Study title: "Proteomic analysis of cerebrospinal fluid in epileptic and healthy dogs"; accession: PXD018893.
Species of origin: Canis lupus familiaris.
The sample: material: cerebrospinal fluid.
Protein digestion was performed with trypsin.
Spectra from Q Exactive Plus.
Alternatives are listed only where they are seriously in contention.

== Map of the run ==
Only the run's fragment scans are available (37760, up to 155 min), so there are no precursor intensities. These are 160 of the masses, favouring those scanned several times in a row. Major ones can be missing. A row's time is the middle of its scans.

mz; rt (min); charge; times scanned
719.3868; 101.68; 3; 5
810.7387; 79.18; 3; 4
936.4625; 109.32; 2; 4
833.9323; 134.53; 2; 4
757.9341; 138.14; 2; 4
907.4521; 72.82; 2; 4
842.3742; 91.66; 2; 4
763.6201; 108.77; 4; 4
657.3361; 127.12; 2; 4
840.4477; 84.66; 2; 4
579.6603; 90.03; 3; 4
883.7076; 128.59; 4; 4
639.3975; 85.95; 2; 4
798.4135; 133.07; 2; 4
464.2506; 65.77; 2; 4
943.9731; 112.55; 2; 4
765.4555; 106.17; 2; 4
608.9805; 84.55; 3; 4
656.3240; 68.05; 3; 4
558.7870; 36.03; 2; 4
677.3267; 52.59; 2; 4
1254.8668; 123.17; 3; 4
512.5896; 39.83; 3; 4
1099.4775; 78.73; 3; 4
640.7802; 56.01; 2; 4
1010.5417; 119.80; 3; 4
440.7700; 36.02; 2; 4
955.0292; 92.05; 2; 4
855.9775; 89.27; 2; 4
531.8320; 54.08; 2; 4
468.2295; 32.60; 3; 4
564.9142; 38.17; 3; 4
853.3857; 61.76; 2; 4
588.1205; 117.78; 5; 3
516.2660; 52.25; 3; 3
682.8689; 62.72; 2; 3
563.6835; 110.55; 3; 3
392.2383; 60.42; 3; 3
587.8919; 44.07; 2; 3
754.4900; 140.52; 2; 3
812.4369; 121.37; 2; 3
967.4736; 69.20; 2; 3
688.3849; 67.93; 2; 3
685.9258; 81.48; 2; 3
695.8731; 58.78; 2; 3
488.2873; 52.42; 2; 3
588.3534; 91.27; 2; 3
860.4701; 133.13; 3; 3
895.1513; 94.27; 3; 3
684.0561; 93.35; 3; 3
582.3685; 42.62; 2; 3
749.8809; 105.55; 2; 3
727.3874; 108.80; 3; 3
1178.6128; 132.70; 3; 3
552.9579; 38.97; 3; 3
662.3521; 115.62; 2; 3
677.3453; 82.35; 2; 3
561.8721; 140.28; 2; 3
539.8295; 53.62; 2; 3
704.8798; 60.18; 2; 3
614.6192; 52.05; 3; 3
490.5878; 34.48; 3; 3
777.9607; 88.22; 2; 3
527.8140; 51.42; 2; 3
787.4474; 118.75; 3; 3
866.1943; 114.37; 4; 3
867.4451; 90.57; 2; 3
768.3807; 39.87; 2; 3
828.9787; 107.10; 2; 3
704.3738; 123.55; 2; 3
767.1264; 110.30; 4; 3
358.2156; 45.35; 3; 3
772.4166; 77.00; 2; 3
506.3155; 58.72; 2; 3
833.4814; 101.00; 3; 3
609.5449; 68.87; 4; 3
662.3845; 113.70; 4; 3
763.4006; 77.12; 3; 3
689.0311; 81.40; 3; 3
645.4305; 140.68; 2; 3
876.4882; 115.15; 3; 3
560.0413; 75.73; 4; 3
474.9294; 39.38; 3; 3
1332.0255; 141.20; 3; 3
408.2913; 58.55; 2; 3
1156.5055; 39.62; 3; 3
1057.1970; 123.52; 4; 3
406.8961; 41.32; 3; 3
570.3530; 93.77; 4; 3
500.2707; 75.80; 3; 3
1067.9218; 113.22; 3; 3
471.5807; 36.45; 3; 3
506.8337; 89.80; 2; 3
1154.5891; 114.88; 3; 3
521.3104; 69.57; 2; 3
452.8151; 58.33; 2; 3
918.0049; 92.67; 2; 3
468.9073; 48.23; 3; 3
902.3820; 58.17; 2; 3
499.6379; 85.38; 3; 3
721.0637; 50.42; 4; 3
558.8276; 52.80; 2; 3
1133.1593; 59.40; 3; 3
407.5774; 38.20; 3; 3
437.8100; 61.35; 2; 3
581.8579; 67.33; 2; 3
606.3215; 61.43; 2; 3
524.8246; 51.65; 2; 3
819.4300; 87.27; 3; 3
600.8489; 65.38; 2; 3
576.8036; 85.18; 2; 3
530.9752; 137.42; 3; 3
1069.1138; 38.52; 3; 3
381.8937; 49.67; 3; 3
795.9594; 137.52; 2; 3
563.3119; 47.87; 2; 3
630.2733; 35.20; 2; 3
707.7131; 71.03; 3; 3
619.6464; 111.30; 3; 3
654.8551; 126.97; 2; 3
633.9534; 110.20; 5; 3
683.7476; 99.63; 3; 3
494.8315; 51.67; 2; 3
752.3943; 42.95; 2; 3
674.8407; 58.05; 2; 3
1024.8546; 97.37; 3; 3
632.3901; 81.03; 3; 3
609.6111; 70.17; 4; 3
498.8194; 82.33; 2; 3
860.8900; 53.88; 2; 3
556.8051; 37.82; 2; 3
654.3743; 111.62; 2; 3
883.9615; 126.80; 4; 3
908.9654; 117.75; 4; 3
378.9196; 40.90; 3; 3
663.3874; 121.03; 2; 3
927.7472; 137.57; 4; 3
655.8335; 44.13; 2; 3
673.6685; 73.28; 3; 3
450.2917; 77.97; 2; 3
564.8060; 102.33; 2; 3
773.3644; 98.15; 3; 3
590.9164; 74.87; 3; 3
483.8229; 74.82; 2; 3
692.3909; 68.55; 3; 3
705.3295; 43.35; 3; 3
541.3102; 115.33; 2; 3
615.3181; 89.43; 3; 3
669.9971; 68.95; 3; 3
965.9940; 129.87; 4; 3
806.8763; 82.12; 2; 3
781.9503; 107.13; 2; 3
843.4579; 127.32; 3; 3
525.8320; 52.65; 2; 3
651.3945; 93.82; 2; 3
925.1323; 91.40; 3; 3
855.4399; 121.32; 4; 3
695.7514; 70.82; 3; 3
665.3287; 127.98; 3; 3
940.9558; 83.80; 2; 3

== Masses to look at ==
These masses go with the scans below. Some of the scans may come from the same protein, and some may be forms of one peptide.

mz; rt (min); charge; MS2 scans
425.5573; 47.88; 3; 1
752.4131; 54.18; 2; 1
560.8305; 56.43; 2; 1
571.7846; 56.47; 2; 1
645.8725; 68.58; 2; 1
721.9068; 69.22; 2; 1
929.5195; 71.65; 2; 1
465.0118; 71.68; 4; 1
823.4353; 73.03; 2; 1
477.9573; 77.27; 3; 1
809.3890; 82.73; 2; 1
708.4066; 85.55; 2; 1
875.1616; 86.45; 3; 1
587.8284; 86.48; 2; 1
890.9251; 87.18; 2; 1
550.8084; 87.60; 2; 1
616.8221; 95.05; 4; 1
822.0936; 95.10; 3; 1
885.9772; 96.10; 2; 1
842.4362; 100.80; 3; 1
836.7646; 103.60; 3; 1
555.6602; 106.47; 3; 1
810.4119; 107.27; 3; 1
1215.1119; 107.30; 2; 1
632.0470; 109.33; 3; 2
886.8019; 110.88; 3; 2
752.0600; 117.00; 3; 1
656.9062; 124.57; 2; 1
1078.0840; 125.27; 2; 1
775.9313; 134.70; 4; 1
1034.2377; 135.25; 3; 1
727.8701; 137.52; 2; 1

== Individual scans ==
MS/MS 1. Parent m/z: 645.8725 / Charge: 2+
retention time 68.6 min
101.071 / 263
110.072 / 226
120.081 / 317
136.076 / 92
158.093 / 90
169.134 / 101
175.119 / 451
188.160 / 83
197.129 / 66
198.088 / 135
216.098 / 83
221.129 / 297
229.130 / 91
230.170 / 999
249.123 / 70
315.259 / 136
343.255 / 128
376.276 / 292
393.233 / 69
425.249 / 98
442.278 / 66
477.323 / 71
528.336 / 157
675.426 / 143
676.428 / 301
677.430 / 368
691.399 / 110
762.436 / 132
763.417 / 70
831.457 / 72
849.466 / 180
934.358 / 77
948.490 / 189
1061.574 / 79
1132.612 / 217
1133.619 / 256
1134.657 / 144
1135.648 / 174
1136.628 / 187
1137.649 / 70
Labelled peaks: 175.119 = y1; 442.278 = y4; 763.417 = y7; 948.490 = y9; 343.255 = b1; 528.336 = b3; 691.399 = b4; 762.436 = b5; 849.466 = b6; 158.093 = y1-17; 229.130 = y2-17; 425.249 = y4-17; 831.457 = b6-18; 315.259 = a1; 101.071 = immonium Q; 136.076 = immonium Y; 230.170 = intact tag
Sequence: (+229.16)-LGQYASPVAR
Confidence in the match: confident

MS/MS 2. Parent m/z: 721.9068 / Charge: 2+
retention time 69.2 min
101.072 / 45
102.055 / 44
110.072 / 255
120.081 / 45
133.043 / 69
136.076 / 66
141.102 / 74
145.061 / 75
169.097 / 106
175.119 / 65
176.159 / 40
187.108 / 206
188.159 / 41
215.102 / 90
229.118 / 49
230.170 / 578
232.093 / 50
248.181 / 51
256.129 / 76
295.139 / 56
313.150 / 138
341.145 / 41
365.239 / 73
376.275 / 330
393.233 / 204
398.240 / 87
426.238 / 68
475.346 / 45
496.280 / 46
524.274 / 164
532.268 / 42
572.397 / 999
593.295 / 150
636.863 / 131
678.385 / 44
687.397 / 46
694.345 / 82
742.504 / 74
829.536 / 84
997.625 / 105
Labelled peaks: 376.275 = y1; 475.346 = y2; 572.397 = y3; 742.504 = y5; 829.536 = y6; 997.625 = y8; 215.102 = b2; 341.145 = b4-18; 187.108 = a2; 232.093 = int SGS; 256.129 = int SPA; 313.150 = int GSPA; 426.238 = int PASGI; 230.170 = intact tag
Sequence: DVSGSPASGIPVK(+229.16)
Confidence in the match: confident

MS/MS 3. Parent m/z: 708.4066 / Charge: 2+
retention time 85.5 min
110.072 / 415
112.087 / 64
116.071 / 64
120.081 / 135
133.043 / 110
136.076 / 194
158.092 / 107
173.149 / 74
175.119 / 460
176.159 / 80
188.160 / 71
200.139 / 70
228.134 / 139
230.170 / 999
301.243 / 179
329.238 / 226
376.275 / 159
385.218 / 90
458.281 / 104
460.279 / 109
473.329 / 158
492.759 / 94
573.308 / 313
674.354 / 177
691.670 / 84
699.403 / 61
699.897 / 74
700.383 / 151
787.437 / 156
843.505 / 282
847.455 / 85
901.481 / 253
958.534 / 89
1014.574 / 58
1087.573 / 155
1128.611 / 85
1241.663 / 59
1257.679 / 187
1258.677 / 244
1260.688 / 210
Labelled peaks: 175.119 = y1; 843.505 = y7; 958.534 = y8; 1087.573 = y9; 329.238 = b1; 458.281 = b2; 573.308 = b3; 674.354 = b4; 787.437 = b5; 901.481 = b6; 1014.574 = b7; 1128.611 = b8; 158.092 = y1-17; 385.218 = y3-17; 301.243 = a1; 699.403 = parent-18^2+; 699.897 = parent-17^2+; 200.139 = int LN-28; 228.134 = int LN; 112.087 = immonium R-17; 230.170 = intact tag
Sequence: (+229.16)-VEDTLNLNLR
Confidence in the match: confident

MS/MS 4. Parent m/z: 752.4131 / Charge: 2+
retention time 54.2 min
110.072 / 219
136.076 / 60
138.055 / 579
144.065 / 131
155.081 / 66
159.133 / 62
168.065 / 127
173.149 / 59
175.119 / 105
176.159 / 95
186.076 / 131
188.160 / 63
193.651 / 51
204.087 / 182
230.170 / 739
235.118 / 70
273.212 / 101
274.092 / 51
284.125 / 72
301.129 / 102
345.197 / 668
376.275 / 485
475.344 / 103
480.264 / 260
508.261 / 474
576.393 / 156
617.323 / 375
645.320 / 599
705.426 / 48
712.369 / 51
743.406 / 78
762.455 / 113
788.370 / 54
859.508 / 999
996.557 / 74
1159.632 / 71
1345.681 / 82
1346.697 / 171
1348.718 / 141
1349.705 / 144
Labelled peaks: 376.275 = y1; 475.344 = y2; 576.393 = y3; 762.455 = y5; 859.508 = y6; 996.557 = y7; 1159.632 = y8; 345.197 = b1; 508.261 = b2; 645.320 = b3; 480.264 = a2; 617.323 = a3; 743.406 = parent-18^2+; 155.081 = int PG; 235.118 = int HP; 284.125 = int PGE; 301.129 = int YH; 110.072 = immonium H; 136.076 = immonium Y; 230.170 = intact tag
Sequence: (+229.16)-DYHPGETVK(+229.16)
Confidence in the match: confident

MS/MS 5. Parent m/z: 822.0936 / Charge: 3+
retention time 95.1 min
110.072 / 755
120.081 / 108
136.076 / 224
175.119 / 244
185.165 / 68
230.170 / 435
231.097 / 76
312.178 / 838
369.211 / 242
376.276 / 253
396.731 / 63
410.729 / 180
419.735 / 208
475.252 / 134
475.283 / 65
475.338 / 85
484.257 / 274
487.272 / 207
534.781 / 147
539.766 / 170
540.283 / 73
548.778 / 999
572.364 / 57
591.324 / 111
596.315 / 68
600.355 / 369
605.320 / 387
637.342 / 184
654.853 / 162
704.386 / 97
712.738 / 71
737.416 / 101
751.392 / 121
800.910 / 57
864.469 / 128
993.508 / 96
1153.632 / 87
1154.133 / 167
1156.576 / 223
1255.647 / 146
Labelled peaks: 175.119 = y1; 312.178 = y2; 540.283 = y4; 637.342 = y5; 751.392 = y6; 864.469 = y7; 993.508 = y8; 1156.576 = y9; 1255.647 = y10; 487.272 = b3; 600.355 = b4; 737.416 = b5; 369.211 = b5^2+; 419.735 = b6^2+; 484.257 = b7^2+; 548.778 = b8^2+; 605.320 = b9^2+; 654.853 = b10^2+; 800.910 = b12^2+; 410.729 = b6-18^2+; 475.252 = b7-18^2+; 596.315 = b9-18^2+; 572.364 = a4; 231.097 = int TE; 110.072 = immonium H; 136.076 = immonium Y; 230.170 = intact tag
Sequence: (+229.16)-EGAIHTEEIVYELNPLDHR
Confidence in the match: confident

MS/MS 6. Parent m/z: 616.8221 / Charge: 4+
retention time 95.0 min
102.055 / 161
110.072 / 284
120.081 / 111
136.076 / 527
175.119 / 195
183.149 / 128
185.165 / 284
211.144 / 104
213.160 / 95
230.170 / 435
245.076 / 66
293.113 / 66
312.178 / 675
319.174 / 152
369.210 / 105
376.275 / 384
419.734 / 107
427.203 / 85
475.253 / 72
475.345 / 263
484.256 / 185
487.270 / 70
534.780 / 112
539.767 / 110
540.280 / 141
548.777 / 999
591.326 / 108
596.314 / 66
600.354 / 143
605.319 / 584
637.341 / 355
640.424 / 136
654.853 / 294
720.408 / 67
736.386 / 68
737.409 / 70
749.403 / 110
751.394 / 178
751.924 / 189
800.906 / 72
Same neutral mass as scan 5, at another charge and at about the same time. Shared peaks include that scan's b7^2+, b8^2+, b9^2+, b10^2+, b12^2+, y1, y2 and y5.
Labelled peaks: 175.119 = y1; 312.178 = y2; 427.203 = y3; 637.341 = y5; 319.174 = y5^2+; 487.270 = b3; 600.354 = b4; 737.409 = b5; 369.210 = b5^2+; 419.734 = b6^2+; 484.256 = b7^2+; 548.777 = b8^2+; 605.319 = b9^2+; 654.853 = b10^2+; 736.386 = b11^2+; 800.906 = b12^2+; 475.253 = b7-18^2+; 539.767 = b8-18^2+; 596.314 = b9-18^2+; 183.149 = int PL-28; 185.165 = int IV-28; 211.144 = int PL; 213.160 = int IV; 293.113 = int YE; 102.055 = immonium E; 110.072 = immonium H; 136.076 = immonium Y; 230.170 = intact tag
Sequence: (+229.16)-EGAIHTEEIVYELNPLDHR
Confidence in the match: confident

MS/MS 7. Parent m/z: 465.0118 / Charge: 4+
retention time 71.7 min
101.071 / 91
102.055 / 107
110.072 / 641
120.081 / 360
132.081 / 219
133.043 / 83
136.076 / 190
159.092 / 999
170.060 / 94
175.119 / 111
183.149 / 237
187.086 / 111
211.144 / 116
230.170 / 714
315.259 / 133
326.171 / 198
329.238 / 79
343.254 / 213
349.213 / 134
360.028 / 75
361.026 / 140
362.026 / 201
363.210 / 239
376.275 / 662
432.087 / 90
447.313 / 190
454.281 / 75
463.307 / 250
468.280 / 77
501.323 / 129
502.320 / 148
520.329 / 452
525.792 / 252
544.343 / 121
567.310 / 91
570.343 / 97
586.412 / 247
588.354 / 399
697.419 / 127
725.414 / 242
Labelled peaks: 376.275 = y1; 463.307 = y2; 520.329 = y3; 329.238 = b1; 501.323 = b3; 588.354 = b4; 725.414 = b5; 363.210 = b5^2+; 468.280 = b7^2+; 525.792 = b8^2+; 502.320 = y3-18; 570.343 = b4-18; 567.310 = b9-18^2+; 697.419 = a5; 183.149 = int PL-28; 211.144 = int PL; 326.171 = int PLD; 110.072 = immonium H; 159.092 = immonium W; 230.170 = intact tag
Sequence: (+229.16)-VTASHPLDTWGSK(+229.16)
Confidence in the match: confident

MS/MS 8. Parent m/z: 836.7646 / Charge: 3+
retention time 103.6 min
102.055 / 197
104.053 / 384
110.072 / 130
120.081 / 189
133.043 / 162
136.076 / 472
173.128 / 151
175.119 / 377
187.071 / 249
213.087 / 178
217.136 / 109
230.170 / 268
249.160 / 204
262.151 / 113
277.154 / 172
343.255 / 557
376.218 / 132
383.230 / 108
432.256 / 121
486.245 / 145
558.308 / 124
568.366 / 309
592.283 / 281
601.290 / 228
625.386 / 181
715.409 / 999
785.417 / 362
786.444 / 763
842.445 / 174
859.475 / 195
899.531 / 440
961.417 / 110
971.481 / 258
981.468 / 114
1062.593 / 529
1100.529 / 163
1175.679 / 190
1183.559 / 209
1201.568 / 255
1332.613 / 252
Labelled peaks: 175.119 = y1; 262.151 = y2; 715.409 = y7; 786.444 = y8; 899.531 = y9; 1062.593 = y10; 1175.679 = y11; 343.255 = b1; 568.366 = b3; 625.386 = b4; 785.417 = b5; 842.445 = b6; 971.481 = b7; 1100.529 = b8; 1201.568 = b9; 1332.613 = b10; 1183.559 = b9-18; 187.071 = int GE; 249.160 = int IY-28; 277.154 = int IY; 383.230 = int LAPT; 102.055 = immonium E; 104.053 = immonium M; 133.043 = immonium C(cam); 136.076 = immonium Y; 230.170 = intact tag
Sequence: (+229.16)-LPQGC(+57.02)GEQ(+0.98)TMIYLAPTLAASR as its M+1 isotope
Confidence in the match: probable

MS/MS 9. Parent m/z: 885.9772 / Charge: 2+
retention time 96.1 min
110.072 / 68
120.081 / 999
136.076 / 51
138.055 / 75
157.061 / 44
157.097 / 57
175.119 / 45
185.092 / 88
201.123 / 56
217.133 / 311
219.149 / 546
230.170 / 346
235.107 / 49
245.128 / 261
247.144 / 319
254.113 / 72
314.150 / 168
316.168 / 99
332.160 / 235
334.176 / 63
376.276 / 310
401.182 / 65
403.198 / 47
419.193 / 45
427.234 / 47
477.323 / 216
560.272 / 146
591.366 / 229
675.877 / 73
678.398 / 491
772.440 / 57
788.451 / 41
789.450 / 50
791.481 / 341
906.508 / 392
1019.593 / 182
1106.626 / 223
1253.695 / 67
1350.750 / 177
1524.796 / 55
Labelled peaks: 376.276 = y1; 477.323 = y2; 591.366 = y3; 678.398 = y4; 791.481 = y5; 906.508 = y6; 1019.593 = y7; 1106.626 = y8; 1253.695 = y9; 1350.750 = y10; 675.877 = y10^2+; 1524.796 = y12; 247.144 = b2; 334.176 = b3; 316.168 = b3-18; 403.198 = b4-18; 219.149 = a2; 157.097 = int SP-28; 185.092 = int SP; 201.123 = int SL; 217.133 = int PF-28; 235.107 = int FS; 245.128 = int PF; 314.150 = int SPF-18; 332.160 = int SPF; 419.193 = int SSPF; 560.272 = int PFSLD; 120.081 = immonium F; 230.170 = intact tag
Sequence: FVSSPFSLDLSNTK(+229.16)
Confidence in the match: confident

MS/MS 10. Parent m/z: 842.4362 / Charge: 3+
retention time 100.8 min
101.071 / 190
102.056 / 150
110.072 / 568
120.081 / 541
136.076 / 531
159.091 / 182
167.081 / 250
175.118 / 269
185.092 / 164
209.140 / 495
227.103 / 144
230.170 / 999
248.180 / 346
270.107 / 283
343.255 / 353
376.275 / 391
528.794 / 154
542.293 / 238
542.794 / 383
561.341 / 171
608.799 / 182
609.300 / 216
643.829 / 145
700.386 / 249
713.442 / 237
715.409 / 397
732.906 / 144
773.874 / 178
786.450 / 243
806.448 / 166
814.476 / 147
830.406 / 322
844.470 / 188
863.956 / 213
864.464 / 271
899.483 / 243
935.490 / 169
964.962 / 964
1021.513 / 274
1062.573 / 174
Labelled peaks: 175.118 = y1; 715.409 = y7; 786.450 = y8; 343.255 = b1; 101.071 = immonium Q; 102.056 = immonium E; 136.076 = immonium Y; 230.170 = intact tag
Sequence: (+229.16)-LPQGC(+57.02)GEQTM(+15.99)IYLAPTLAASR as its M+3 isotope
Confidence in the match: unlikely
Also possible: (+229.16)-LP(+15.99)QGC(+57.02)GEQTMIYLAPTLAASR as its M+3 isotope (unlikely); (+229.16)-LPQGC(+57.02)GEQ(+0.98)TM(+15.99)IYLAPTLAASR as its M+2 isotope (unlikely); (+229.16)-LPQ(+0.98)GC(+57.02)GEQTM(+15.99)IYLAPTLAASR as its M+2 isotope (unlikely)

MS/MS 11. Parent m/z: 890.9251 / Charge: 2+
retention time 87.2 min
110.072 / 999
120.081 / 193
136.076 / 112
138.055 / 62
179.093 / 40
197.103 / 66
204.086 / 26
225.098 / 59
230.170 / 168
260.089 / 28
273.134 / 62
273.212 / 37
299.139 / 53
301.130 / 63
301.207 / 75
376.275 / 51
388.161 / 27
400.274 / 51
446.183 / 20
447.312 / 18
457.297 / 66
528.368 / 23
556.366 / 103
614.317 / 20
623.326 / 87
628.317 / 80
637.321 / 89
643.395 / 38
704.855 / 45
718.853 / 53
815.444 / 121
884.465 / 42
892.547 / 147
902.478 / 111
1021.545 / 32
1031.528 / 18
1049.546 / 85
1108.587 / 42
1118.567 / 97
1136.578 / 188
Labelled peaks: 301.207 = b1; 400.274 = b2; 457.297 = b3; 556.366 = b4; 643.395 = b5; 815.444 = b7; 902.478 = b8; 1049.546 = b9; 1136.578 = b10; 637.321 = b11^2+; 718.853 = b12^2+; 884.465 = b8-18; 1031.528 = b9-18; 1118.567 = b10-18; 628.317 = b11-18^2+; 273.212 = a1; 528.368 = a4; 1021.545 = a9; 1108.587 = a10; 197.103 = int SH-28; 225.098 = int SH; 260.089 = int SGD; 273.134 = int HY-28; 301.130 = int HY; 388.161 = int SHY; 110.072 = immonium H; 120.081 = immonium F; 136.076 = immonium Y; 230.170 = intact tag
Sequence: (+229.16)-AVGVSGDSFSHYYY
Confidence in the match: confident

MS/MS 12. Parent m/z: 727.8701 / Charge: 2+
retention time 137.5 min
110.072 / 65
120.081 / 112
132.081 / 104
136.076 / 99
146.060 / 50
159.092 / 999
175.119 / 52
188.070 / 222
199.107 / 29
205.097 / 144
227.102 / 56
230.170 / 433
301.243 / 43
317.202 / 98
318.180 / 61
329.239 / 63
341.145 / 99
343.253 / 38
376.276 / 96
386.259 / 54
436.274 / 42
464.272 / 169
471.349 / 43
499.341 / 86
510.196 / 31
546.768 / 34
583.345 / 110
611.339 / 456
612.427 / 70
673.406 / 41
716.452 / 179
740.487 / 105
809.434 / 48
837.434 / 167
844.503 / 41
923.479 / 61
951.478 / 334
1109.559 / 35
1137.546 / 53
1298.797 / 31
Labelled peaks: 205.097 = y1; 318.180 = y2; 317.202 = b1; 464.272 = b2; 611.339 = b3; 837.434 = b5; 951.478 = b6; 436.274 = a2; 583.345 = a3; 809.434 = a5; 923.479 = a6; 199.107 = int PE-28; 227.102 = int PE; 341.145 = int PEN; 120.081 = immonium F; 159.092 = immonium W; 230.170 = intact tag
Sequence: (+229.16)-SFFPENWLW
Confidence in the match: confident

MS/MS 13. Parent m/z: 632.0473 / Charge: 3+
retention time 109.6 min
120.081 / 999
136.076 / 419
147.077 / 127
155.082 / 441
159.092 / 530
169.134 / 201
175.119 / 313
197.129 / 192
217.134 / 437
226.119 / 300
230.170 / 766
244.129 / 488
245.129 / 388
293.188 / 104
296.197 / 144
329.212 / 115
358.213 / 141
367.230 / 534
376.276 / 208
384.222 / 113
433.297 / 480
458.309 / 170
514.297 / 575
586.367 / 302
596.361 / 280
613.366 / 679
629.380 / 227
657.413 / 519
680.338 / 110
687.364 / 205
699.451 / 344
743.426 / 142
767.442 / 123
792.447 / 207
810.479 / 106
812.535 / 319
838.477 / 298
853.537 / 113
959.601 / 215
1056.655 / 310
Labelled peaks: 175.119 = y1; 458.309 = y4; 586.367 = y5; 699.451 = y6; 812.535 = y7; 959.601 = y8; 1056.655 = y9; 367.230 = b1; 514.297 = b2; 613.366 = b3; 767.442 = b5; 384.222 = b5^2+; 838.477 = b6; 810.479 = a6; 155.082 = int PG; 169.134 = int VP-28; 197.129 = int VP; 217.134 = int PF-28; 226.119 = int PGA; 245.129 = int PF; 358.213 = int PFL; 120.081 = immonium F; 230.170 = intact tag
Sequence: (+229.16)-HFVPGAPFLLQALVR
Confidence in the match: confident

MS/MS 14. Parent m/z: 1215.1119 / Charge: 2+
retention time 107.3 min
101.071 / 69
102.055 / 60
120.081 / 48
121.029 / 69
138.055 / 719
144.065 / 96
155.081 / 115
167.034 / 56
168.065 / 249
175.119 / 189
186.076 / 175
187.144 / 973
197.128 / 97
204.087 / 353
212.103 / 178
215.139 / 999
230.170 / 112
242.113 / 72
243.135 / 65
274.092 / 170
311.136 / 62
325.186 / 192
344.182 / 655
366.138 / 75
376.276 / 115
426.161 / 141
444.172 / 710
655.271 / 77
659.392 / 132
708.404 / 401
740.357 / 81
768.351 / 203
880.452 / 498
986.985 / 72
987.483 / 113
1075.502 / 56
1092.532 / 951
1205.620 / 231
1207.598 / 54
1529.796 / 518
Labelled peaks: 175.119 = y1; 708.404 = y6; 880.452 = y8; 1092.532 = y10; 1205.620 = y11; 1529.796 = y14; 986.985 = y19^2+; 215.139 = b2; 344.182 = b3; 1075.502 = y10-17; 197.128 = b2-18; 187.144 = a2; 155.081 = int PG; 212.103 = int PN; 242.113 = int PGS; 243.135 = int LE; 325.186 = int PNI; 444.172 = int PGSSD; 102.055 = immonium E; 120.081 = immonium F; 987.483 = y19^2+ iso1
Sequence: TLEIPGSSDPNIIPDGDFSSLVR
Confidence in the match: probable

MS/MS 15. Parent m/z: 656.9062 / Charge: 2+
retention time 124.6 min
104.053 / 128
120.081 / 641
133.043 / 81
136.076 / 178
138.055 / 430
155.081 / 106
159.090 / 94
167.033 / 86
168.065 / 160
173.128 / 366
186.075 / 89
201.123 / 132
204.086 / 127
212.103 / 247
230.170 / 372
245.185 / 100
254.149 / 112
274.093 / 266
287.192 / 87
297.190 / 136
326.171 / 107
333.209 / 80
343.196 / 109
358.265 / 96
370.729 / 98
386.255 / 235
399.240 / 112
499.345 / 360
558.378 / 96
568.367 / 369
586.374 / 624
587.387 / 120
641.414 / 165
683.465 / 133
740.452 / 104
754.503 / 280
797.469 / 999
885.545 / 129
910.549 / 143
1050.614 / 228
Labelled peaks: 245.185 = y2; 287.192 = b1; 386.255 = b2; 499.345 = b3; 586.374 = b4; 740.452 = b6; 797.469 = b7; 910.549 = b8; 568.367 = b4-18; 1050.614 = b10-18; 358.265 = a2; 558.378 = a4; 212.103 = int PGG; 230.170 = intact tag
Sequence: (+229.16)-GVLSPGGLASLL
Confidence in the match: confident

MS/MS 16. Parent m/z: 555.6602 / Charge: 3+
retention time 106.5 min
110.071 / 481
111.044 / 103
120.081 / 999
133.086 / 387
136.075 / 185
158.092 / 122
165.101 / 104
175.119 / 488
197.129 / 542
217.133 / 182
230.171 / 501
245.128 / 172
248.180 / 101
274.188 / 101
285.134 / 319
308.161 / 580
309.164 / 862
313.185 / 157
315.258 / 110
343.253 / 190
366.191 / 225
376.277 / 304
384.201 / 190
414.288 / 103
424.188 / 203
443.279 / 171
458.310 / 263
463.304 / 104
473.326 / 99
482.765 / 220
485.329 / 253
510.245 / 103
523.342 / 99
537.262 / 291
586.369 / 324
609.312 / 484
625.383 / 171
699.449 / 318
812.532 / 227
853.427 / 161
Against scan 13, the neutral mass is about 229.16 Da lighter. The peaks in common include that scan's y1, y4, y5, y6 and y7. Moved by the same mass: that scan's b2 to 285.134, b3 to 384.201, b6 to 609.312.
Labelled peaks: 175.119 = y1; 274.188 = y2; 458.310 = y4; 586.369 = y5; 699.449 = y6; 812.532 = y7; 285.134 = b2; 384.201 = b3; 609.312 = b6; 853.427 = b8; 158.092 = y1-17; 366.191 = b3-18; 197.129 = int VP; 217.133 = int PF-28; 245.128 = int PF; 313.185 = int LQA; 110.071 = immonium H; 120.081 = immonium F
Sequence: HFVPGAPFLLQALVR
Confidence in the match: confident

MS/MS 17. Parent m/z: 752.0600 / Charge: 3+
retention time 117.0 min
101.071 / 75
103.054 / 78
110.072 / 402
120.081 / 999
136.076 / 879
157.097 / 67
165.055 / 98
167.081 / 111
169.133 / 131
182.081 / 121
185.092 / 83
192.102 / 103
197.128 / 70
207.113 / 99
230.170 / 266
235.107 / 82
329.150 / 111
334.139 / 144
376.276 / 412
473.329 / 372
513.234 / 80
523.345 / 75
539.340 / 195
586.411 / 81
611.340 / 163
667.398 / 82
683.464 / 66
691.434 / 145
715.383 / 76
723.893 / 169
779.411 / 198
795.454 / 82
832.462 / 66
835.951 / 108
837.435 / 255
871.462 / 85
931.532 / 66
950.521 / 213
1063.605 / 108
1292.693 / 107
Labelled peaks: 182.081 = y1; 329.150 = y2; 513.234 = y4; 832.462 = b6; 931.532 = b7; 1292.693 = b10; 715.383 = b11^2+; 779.411 = b12^2+; 835.951 = b13^2+; 871.462 = b14^2+; 157.097 = int PS-28; 167.081 = int PS-18; 185.092 = int PS; 207.113 = int SF-28; 235.107 = int SF; 101.071 = immonium Q; 110.072 = immonium H; 120.081 = immonium F; 136.076 = immonium Y; 230.170 = intact tag
Sequence: (+229.16)-DLTSVSVFVDHQLAPSFY
Confidence in the match: confident

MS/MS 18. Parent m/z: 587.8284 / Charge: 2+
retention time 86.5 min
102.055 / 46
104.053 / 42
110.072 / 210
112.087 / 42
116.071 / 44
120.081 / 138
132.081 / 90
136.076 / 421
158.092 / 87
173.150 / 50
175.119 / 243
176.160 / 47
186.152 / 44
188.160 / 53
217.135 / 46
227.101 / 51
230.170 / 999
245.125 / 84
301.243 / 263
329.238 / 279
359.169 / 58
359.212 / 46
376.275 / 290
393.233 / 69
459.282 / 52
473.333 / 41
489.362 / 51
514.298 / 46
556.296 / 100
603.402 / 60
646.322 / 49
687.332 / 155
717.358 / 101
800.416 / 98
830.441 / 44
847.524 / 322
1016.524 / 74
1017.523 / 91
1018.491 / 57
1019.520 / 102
Labelled peaks: 175.119 = y1; 393.233 = b1; 556.296 = b2; 687.332 = b3; 800.416 = b4; 158.092 = y1-17; 245.125 = y2-17; 104.053 = immonium M; 112.087 = immonium R-17; 136.076 = immonium Y; 230.170 = intact tag
Sequence: (+229.16)-YYMILSR
Confidence in the match: probable

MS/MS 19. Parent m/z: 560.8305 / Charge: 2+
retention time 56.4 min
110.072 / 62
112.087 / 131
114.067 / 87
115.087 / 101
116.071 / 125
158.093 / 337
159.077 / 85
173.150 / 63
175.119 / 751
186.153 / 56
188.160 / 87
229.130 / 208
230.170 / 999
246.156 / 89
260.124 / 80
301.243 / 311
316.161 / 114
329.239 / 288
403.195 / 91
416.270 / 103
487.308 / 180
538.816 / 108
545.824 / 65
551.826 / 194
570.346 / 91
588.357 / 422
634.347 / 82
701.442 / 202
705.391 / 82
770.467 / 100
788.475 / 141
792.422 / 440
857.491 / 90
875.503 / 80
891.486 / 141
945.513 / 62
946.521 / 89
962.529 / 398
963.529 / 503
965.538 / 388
Labelled peaks: 175.119 = y1; 246.156 = y2; 634.347 = y6; 705.391 = y7; 792.422 = y8; 329.239 = b1; 416.270 = b2; 487.308 = b3; 588.357 = b4; 701.442 = b5; 788.475 = b6; 875.503 = b7; 158.093 = y1-17; 229.130 = y2-17; 316.161 = y3-17; 403.195 = y4-17; 570.346 = b4-18; 770.467 = b6-18; 857.491 = b7-18; 301.243 = a1; 551.826 = parent-18^2+; 159.077 = int SA; 260.124 = int SAT; 112.087 = immonium R-17; 230.170 = intact tag
Sequence: (+229.16)-VSATLSSAR
Confidence in the match: confident

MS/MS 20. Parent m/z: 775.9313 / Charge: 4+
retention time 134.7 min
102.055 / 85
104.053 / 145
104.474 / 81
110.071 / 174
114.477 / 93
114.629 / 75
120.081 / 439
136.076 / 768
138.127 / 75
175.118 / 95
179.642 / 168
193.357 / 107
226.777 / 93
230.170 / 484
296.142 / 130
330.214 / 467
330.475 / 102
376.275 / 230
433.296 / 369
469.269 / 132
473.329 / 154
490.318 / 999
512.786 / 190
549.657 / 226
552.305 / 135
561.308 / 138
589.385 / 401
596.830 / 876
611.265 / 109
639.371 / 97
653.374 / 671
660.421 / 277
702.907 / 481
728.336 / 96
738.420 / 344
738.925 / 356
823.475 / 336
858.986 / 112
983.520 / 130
Labelled peaks: 376.275 = y1; 433.296 = y2; 490.318 = y3; 589.385 = y4; 660.421 = y5; 823.475 = y6; 469.269 = b6^2+; 512.786 = b7^2+; 561.308 = b8^2+; 596.830 = b9^2+; 653.374 = b10^2+; 702.907 = b11^2+; 738.420 = b12^2+; 858.986 = b15^2+; 552.305 = b8-18^2+; 104.053 = immonium M; 110.071 = immonium H; 136.076 = immonium Y; 230.170 = intact tag; 738.925 = b12^2+ iso1
Sequence: (+229.16)-LHLQTDSPALVALGAMDMALYAVGGK(+229.16)
Confidence in the match: confident

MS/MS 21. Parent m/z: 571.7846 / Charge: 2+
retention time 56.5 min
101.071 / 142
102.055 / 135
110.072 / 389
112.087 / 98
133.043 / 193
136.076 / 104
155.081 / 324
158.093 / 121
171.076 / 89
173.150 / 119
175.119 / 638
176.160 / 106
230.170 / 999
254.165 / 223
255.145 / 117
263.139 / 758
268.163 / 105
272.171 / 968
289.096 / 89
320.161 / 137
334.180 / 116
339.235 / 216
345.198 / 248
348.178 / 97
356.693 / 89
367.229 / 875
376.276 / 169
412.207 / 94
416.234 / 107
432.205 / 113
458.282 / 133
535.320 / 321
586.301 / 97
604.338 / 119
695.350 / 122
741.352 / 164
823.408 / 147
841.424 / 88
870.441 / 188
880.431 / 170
Labelled peaks: 263.139 = y2; 320.161 = y3; 367.229 = b1; 535.320 = b3; 695.350 = b4; 348.178 = b4^2+; 823.408 = b5; 412.207 = b5^2+; 880.431 = b6; 432.205 = b6-17^2+; 339.235 = a1; 101.071 = immonium Q; 110.072 = immonium H; 133.043 = immonium C(cam); 230.170 = intact tag
Sequence: (+229.16)-HPAC(+57.02)QGPF
Confidence in the match: probable

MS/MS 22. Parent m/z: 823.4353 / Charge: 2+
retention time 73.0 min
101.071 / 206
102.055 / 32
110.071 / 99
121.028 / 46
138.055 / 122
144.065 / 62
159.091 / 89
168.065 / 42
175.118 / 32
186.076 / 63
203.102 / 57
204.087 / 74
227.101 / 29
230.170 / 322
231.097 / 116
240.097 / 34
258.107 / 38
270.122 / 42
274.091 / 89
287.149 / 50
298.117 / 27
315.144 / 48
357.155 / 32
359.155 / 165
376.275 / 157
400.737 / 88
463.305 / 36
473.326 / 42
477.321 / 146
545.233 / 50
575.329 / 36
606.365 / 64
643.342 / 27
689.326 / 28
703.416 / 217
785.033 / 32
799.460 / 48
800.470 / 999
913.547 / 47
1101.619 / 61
Labelled peaks: 376.275 = y1; 477.321 = y2; 606.365 = y3; 703.416 = y4; 800.470 = y5; 913.547 = y6; 231.097 = b2; 359.155 = b3; 545.233 = b4; 203.102 = a2; 227.101 = int PE; 240.097 = int EQ-18; 258.107 = int EQ; 287.149 = int QW-28; 315.144 = int QW; 101.071 = immonium Q; 102.055 = immonium E; 159.091 = immonium W; 230.170 = intact tag
Sequence: TEQWSTLPPETK(+229.16)
Confidence in the match: confident

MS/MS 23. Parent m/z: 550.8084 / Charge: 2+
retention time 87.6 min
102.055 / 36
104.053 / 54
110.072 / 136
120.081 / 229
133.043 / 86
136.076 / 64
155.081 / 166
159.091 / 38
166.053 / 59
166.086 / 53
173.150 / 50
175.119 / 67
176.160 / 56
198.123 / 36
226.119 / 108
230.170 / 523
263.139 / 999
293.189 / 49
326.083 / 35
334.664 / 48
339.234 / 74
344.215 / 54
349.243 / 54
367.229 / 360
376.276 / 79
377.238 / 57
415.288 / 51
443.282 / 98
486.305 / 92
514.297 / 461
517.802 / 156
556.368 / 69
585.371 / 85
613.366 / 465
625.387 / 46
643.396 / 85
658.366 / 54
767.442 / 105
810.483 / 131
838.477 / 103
Compared with scan 13, the neutral mass is about 793.52 Da lighter. Recurring here: scan 13's b1, b2, b3, b5 and b6. Shifted by that mass: that scan's y8 to 166.086 (y1 here), y9 to 263.139 (y2 here).
Labelled peaks: 166.086 = y1; 263.139 = y2; 367.229 = b1; 514.297 = b2; 613.366 = b3; 767.442 = b5; 838.477 = b6; 339.234 = a1; 486.305 = a2; 585.371 = a3; 810.483 = a6; 155.081 = int PG; 226.119 = int PGA; 110.072 = immonium H; 120.081 = immonium F; 230.170 = intact tag
Sequence: (+229.16)-HFVPGAPF
Confidence in the match: confident

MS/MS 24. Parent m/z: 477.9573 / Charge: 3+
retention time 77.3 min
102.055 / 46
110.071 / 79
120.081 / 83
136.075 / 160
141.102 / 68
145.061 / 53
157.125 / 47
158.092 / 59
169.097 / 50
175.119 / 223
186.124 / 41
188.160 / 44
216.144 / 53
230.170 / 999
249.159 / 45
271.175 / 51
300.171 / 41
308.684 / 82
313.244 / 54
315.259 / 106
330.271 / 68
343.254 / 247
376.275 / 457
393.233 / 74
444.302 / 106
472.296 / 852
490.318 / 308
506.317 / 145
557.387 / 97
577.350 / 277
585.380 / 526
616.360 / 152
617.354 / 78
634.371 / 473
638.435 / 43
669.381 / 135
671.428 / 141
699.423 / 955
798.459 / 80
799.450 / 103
Labelled peaks: 376.275 = y1; 490.318 = y2; 577.350 = y3; 634.371 = y4; 343.254 = b1; 472.296 = b2; 585.380 = b3; 699.423 = b4; 616.360 = y4-18; 308.684 = y4-18^2+; 315.259 = a1; 444.302 = a2; 557.387 = a3; 671.428 = a4; 145.061 = int GS; 102.055 = immonium E; 230.170 = intact tag
Sequence: (+229.16)-LELNVGSNK(+229.16)
Confidence in the match: confident

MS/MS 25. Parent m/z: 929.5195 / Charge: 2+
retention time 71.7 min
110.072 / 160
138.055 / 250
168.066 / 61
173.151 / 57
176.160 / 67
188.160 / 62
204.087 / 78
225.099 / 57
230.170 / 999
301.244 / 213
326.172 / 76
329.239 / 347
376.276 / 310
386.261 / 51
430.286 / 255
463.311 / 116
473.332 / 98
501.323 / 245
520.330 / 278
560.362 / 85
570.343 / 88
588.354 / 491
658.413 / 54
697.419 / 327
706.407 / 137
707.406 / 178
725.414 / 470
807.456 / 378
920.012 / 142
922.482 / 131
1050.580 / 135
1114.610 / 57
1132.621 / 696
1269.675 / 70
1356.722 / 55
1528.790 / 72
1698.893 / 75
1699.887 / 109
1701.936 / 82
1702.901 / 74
Labelled peaks: 376.276 = y1; 463.311 = y2; 520.330 = y3; 706.407 = y4; 807.456 = y5; 922.482 = y6; 1132.621 = y8; 1269.675 = y9; 1356.722 = y10; 1528.790 = y12; 329.239 = b1; 430.286 = b2; 501.323 = b3; 588.354 = b4; 725.414 = b5; 1050.580 = b8; 1114.610 = y8-18; 570.343 = b4-18; 707.406 = b5-18; 301.244 = a1; 473.332 = a3; 560.362 = a4; 697.419 = a5; 920.012 = parent-18^2+; 225.099 = int SH; 326.172 = int PLD; 110.072 = immonium H; 230.170 = intact tag
Sequence: (+229.16)-VTASHPLDTWGSK(+229.16) as its M+1 isotope
Confidence in the match: confident

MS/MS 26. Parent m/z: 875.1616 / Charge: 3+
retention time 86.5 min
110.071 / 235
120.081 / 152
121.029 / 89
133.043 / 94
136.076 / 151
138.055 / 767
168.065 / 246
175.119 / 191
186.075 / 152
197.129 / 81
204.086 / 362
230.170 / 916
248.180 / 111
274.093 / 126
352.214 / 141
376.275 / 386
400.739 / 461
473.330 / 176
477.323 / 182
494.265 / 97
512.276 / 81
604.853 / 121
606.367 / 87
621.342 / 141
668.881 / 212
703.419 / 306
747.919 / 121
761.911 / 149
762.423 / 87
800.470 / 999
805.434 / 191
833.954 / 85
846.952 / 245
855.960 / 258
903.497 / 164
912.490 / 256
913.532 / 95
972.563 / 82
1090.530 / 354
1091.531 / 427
Compared with scan 22, the neutral mass is about 977.61 Da heavier. The peaks in common include that scan's y1, y2, y3, y4 and y5.
Labelled peaks: 376.275 = y1; 477.323 = y2; 606.367 = y3; 703.419 = y4; 352.214 = y4^2+; 800.470 = y5; 400.739 = y5^2+; 621.342 = b3; 604.853 = b6^2+; 668.881 = b7^2+; 761.911 = b8^2+; 805.434 = b9^2+; 855.960 = b10^2+; 912.490 = b11^2+; 846.952 = b10-18^2+; 903.497 = b11-18^2+; 136.076 = immonium Y; 230.170 = intact tag
Sequence: (+229.16)-YLDK(+229.16)TEQWSTLPPETK(+229.16)
Confidence in the match: confident

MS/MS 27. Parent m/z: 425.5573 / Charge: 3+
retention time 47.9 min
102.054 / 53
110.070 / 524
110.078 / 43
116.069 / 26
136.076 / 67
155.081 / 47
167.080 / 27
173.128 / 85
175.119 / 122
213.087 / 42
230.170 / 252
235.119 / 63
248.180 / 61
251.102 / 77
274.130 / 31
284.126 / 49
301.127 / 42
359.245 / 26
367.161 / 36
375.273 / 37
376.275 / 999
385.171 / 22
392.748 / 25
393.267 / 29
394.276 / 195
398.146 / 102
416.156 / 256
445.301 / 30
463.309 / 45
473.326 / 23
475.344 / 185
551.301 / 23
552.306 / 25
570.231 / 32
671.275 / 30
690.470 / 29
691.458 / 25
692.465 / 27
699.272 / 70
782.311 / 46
Compared with scan 4, this peptide measures about 229.16 Da lighter. Shared peaks include that scan's y1 and y2. Moved by the same mass: scan 4's b3 to 416.156.
Labelled peaks: 376.275 = y1; 475.344 = y2; 416.156 = b3; 570.231 = b5; 699.272 = b6; 359.245 = y1-17; 398.146 = b3-18; 782.311 = b7-18; 251.102 = a2; 671.275 = a6; 155.081 = int PG; 235.119 = int HP; 284.126 = int PGE; 301.127 = int YH; 385.171 = int PGET; 102.054 = immonium E; 110.070 = immonium H; 136.076 = immonium Y; 230.170 = intact tag
Sequence: DYHPGETVK(+229.16)
Confidence in the match: confident

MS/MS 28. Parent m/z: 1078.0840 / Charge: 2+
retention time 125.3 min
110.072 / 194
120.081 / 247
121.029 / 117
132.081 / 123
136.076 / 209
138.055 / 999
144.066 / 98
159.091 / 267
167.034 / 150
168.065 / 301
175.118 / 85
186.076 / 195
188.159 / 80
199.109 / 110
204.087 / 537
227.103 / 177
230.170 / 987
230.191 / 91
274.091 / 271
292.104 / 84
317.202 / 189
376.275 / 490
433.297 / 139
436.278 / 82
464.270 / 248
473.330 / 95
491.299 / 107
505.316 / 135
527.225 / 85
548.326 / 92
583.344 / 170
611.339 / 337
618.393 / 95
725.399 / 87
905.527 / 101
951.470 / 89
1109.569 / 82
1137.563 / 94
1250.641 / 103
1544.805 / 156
Against scan 12, this peptide measures about 700.43 Da heavier. Shared peaks include that scan's b1, b2, b3 and b6. Moved by the same mass: scan 12's y1 to 905.527 (y5 here).
Labelled peaks: 376.275 = y1; 505.316 = y2; 618.393 = y3; 905.527 = y5; 317.202 = b1; 464.270 = b2; 611.339 = b3; 951.470 = b6; 1137.563 = b7; 1250.641 = b8; 436.278 = a2; 583.344 = a3; 527.225 = int PENW; 120.081 = immonium F; 159.091 = immonium W; 230.170 = intact tag
Sequence: (+229.16)-SFFPENWLWTLEK(+229.16)
Confidence in the match: confident

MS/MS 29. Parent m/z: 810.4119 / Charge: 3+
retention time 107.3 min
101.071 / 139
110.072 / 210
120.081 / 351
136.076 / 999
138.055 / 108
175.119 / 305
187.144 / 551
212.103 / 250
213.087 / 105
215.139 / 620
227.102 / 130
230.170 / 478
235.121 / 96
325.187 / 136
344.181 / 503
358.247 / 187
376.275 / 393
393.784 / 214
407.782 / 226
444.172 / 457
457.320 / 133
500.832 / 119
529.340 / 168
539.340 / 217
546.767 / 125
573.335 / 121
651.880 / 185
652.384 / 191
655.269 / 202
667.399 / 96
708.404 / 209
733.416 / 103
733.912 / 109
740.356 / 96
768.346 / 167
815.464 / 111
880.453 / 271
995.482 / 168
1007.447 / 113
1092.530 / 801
Same neutral mass as scan 14, in a different charge state and at about the same time. The peaks in common include that scan's b2, b3, y1, y6, y8 and y10.
Labelled peaks: 175.119 = y1; 708.404 = y6; 880.453 = y8; 995.482 = y9; 1092.530 = y10; 546.767 = y10^2+; 215.139 = b2; 344.181 = b3; 187.144 = a2; 325.187 = int PNI; 444.172 = int PGSSD; 120.081 = immonium F
Sequence: TLEIPGSSDPNIIPDGDFSSLVR
Confidence in the match: probable

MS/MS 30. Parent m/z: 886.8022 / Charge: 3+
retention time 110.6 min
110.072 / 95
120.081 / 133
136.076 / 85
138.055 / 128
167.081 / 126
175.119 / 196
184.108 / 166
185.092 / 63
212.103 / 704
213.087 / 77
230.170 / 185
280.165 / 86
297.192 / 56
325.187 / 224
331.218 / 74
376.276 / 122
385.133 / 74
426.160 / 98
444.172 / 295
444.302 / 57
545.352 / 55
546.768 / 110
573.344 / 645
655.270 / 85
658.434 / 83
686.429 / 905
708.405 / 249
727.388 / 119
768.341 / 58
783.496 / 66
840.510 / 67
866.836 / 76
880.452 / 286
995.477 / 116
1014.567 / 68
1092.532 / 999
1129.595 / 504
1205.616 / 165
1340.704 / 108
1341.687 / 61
Relative to scan 29, the neutral mass is about 229.17 Da heavier. The peaks in common include scan 29's y1, y6, y8, y9, y10 and y10^2+. Moved by the same mass: that scan's b2 to 444.302, b3 to 573.344.
Labelled peaks: 175.119 = y1; 708.405 = y6; 880.452 = y8; 995.477 = y9; 1092.532 = y10; 546.768 = y10^2+; 1205.616 = y11; 331.218 = b1; 444.302 = b2; 573.344 = b3; 686.429 = b4; 840.510 = b6; 1014.567 = b8; 1129.595 = b9; 545.352 = a3; 658.434 = a4; 184.108 = int PN-28; 185.092 = int DP-28; 212.103 = int PN; 213.087 = int DP; 325.187 = int PNI; 385.133 = int PDGD; 444.172 = int PGSSD; 120.081 = immonium F; 230.170 = intact tag
Sequence: (+229.16)-TLEIPGSSDPNIIPDGDFSSLVR
Confidence in the match: confident

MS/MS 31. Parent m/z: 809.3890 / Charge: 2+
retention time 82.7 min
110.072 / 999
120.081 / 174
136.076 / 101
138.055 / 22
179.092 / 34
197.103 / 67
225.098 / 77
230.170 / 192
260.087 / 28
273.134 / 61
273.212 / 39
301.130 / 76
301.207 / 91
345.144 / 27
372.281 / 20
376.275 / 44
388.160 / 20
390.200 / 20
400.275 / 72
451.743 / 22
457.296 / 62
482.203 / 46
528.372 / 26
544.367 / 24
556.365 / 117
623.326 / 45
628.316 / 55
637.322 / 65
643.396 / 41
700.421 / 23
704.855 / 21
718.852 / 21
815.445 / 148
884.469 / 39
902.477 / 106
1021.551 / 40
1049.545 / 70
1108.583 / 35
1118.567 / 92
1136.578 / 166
Compared with scan 11, the neutral mass is about 163.07 Da lighter. Shared peaks include scan 11's b4, b5, b7, b8, b9, b10, b11^2+ and b12^2+.
Labelled peaks: 345.144 = y2; 482.203 = y3; 301.207 = b1; 400.275 = b2; 457.296 = b3; 556.365 = b4; 643.396 = b5; 700.421 = b6; 815.445 = b7; 902.477 = b8; 1049.545 = b9; 1136.578 = b10; 637.322 = b11^2+; 718.852 = b12^2+; 884.469 = b8-18; 1118.567 = b10-18; 628.316 = b11-18^2+; 273.212 = a1; 372.281 = a2; 528.372 = a4; 1021.551 = a9; 1108.583 = a10; 197.103 = int SH-28; 225.098 = int SH; 260.087 = int SGD; 273.134 = int HY-28; 301.130 = int HY; 388.160 = int SHY; 110.072 = immonium H; 120.081 = immonium F; 136.076 = immonium Y; 230.170 = intact tag
Sequence: (+229.16)-AVGVSGDSFSHYY
Confidence in the match: confident

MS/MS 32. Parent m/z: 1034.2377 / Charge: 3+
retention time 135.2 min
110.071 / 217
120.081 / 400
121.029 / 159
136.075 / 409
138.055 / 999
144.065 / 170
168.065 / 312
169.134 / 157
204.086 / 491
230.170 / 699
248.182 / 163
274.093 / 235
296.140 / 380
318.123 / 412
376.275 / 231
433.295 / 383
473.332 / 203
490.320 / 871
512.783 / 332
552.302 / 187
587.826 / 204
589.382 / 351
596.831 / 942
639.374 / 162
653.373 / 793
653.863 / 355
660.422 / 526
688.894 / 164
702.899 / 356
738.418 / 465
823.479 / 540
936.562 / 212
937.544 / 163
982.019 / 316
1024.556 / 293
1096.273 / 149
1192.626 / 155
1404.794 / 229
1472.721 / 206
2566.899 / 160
The same neutral mass as scan 20, in a different charge state. Shared peaks include scan 20's b11^2+, b12^2+, y1, y2, y3, y4, y5 and y6.
Labelled peaks: 376.275 = y1; 433.295 = y2; 490.320 = y3; 589.382 = y4; 660.422 = y5; 823.479 = y6; 936.562 = y7; 937.544 = b6; 1024.556 = b7; 512.783 = b7^2+; 1192.626 = b9; 596.831 = b9^2+; 653.373 = b10^2+; 1404.794 = b11; 702.899 = b11^2+; 738.418 = b12^2+; 982.019 = b17^2+; 552.302 = b8-18^2+; 587.826 = b9-18^2+; 110.071 = immonium H; 136.075 = immonium Y; 230.170 = intact tag
Sequence: (+229.16)-LHLQTDSPALVALGAMDMALYAVGGK(+229.16)
Confidence in the match: confident

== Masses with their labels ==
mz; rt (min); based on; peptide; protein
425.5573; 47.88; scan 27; DYHPGETVK(+229.16); C4a anaphylatoxin (A0A8P0PB17)
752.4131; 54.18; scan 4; (+229.16)-DYHPGETVK(+229.16); C4a anaphylatoxin (A0A8P0PB17)
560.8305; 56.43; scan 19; (+229.16)-VSATLSSAR; C4a anaphylatoxin (A0A8P0PB17)
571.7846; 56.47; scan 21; (+229.16)-HPAC(+57.02)QGPF; C4a anaphylatoxin (A0A8P0PB17)
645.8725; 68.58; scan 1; (+229.16)-LGQYASPVAR; C4a anaphylatoxin (A0A8P0PB17)
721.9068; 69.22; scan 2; DVSGSPASGIPVK(+229.16); C4a anaphylatoxin (A0A8P0PB17)
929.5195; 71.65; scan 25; (+229.16)-VTASHPLDTWGSK(+229.16) as its M+1 isotope; C4a anaphylatoxin (A0A8P0PB17)
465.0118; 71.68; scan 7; (+229.16)-VTASHPLDTWGSK(+229.16); C4a anaphylatoxin (A0A8P0PB17)
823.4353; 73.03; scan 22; TEQWSTLPPETK(+229.16); C4a anaphylatoxin (A0A8P0PB17)
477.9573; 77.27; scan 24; (+229.16)-LELNVGSNK(+229.16); C4a anaphylatoxin (A0A8P0PB17)
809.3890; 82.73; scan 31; (+229.16)-AVGVSGDSFSHYY; C4a anaphylatoxin (A0A8P0PB17)
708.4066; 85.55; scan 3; (+229.16)-VEDTLNLNLR; C4a anaphylatoxin (A0A8P0PB17)
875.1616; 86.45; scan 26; (+229.16)-YLDK(+229.16)TEQWSTLPPETK(+229.16); C4a anaphylatoxin (A0A8P0PB17)
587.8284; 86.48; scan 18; (+229.16)-YYMILSR; C4a anaphylatoxin (A0A8P0PB17)
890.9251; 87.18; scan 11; (+229.16)-AVGVSGDSFSHYYY; C4a anaphylatoxin (A0A8P0PB17)
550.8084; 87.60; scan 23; (+229.16)-HFVPGAPF; C4a anaphylatoxin (A0A8P0PB17)
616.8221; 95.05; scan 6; (+229.16)-EGAIHTEEIVYELNPLDHR; C4a anaphylatoxin (A0A8P0PB17)
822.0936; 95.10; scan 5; (+229.16)-EGAIHTEEIVYELNPLDHR; C4a anaphylatoxin (A0A8P0PB17)
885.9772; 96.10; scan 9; FVSSPFSLDLSNTK(+229.16); C4a anaphylatoxin (A0A8P0PB17)
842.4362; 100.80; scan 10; (+229.16)-LPQGC(+57.02)GEQTM(+15.99)IYLAPTLAASR as its M+3 isotope (only a guess); C4a anaphylatoxin (A0A8P0PB17), if the peptide is right
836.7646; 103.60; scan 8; (+229.16)-LPQGC(+57.02)GEQ(+0.98)TMIYLAPTLAASR as its M+1 isotope; C4a anaphylatoxin (A0A8P0PB17)
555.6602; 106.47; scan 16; HFVPGAPFLLQALVR; C4a anaphylatoxin (A0A8P0PB17)
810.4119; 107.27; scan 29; TLEIPGSSDPNIIPDGDFSSLVR; C4a anaphylatoxin (A0A8P0PB17)
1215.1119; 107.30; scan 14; TLEIPGSSDPNIIPDGDFSSLVR; C4a anaphylatoxin (A0A8P0PB17)
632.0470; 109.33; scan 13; (+229.16)-HFVPGAPFLLQALVR; C4a anaphylatoxin (A0A8P0PB17)
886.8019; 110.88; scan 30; (+229.16)-TLEIPGSSDPNIIPDGDFSSLVR; C4a anaphylatoxin (A0A8P0PB17)
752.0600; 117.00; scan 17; (+229.16)-DLTSVSVFVDHQLAPSFY; C4a anaphylatoxin (A0A8P0PB17)
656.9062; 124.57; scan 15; (+229.16)-GVLSPGGLASLL; C4a anaphylatoxin (A0A8P0PB17)
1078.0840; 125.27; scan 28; (+229.16)-SFFPENWLWTLEK(+229.16); C4a anaphylatoxin (A0A8P0PB17)
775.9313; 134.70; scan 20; (+229.16)-LHLQTDSPALVALGAMDMALYAVGGK(+229.16); C4a anaphylatoxin (A0A8P0PB17)
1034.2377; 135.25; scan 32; (+229.16)-LHLQTDSPALVALGAMDMALYAVGGK(+229.16); C4a anaphylatoxin (A0A8P0PB17)
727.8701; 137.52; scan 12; (+229.16)-SFFPENWLW; C4a anaphylatoxin (A0A8P0PB17)

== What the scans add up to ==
- Scans 1, 2, 3, 4, 5, 6, 7, 8, 9, 11, 12, 13, 14, 15, 16, 17, 18, 19, 20, 21, 22, 23, 24, 25, 26, 27, 28, 29, 30, 31 and 32: 24 peptides of C4a anaphylatoxin (LOC481722, A0A8P0PB17). These scans cover residues 514-527, 529-565, 637-665, 678-695, 724-767, 845-854, 879-886, 930-942, 1090-1108, 1111-1158 and 1160-1196 of its 1898 residues. Scan 10 may belong here too.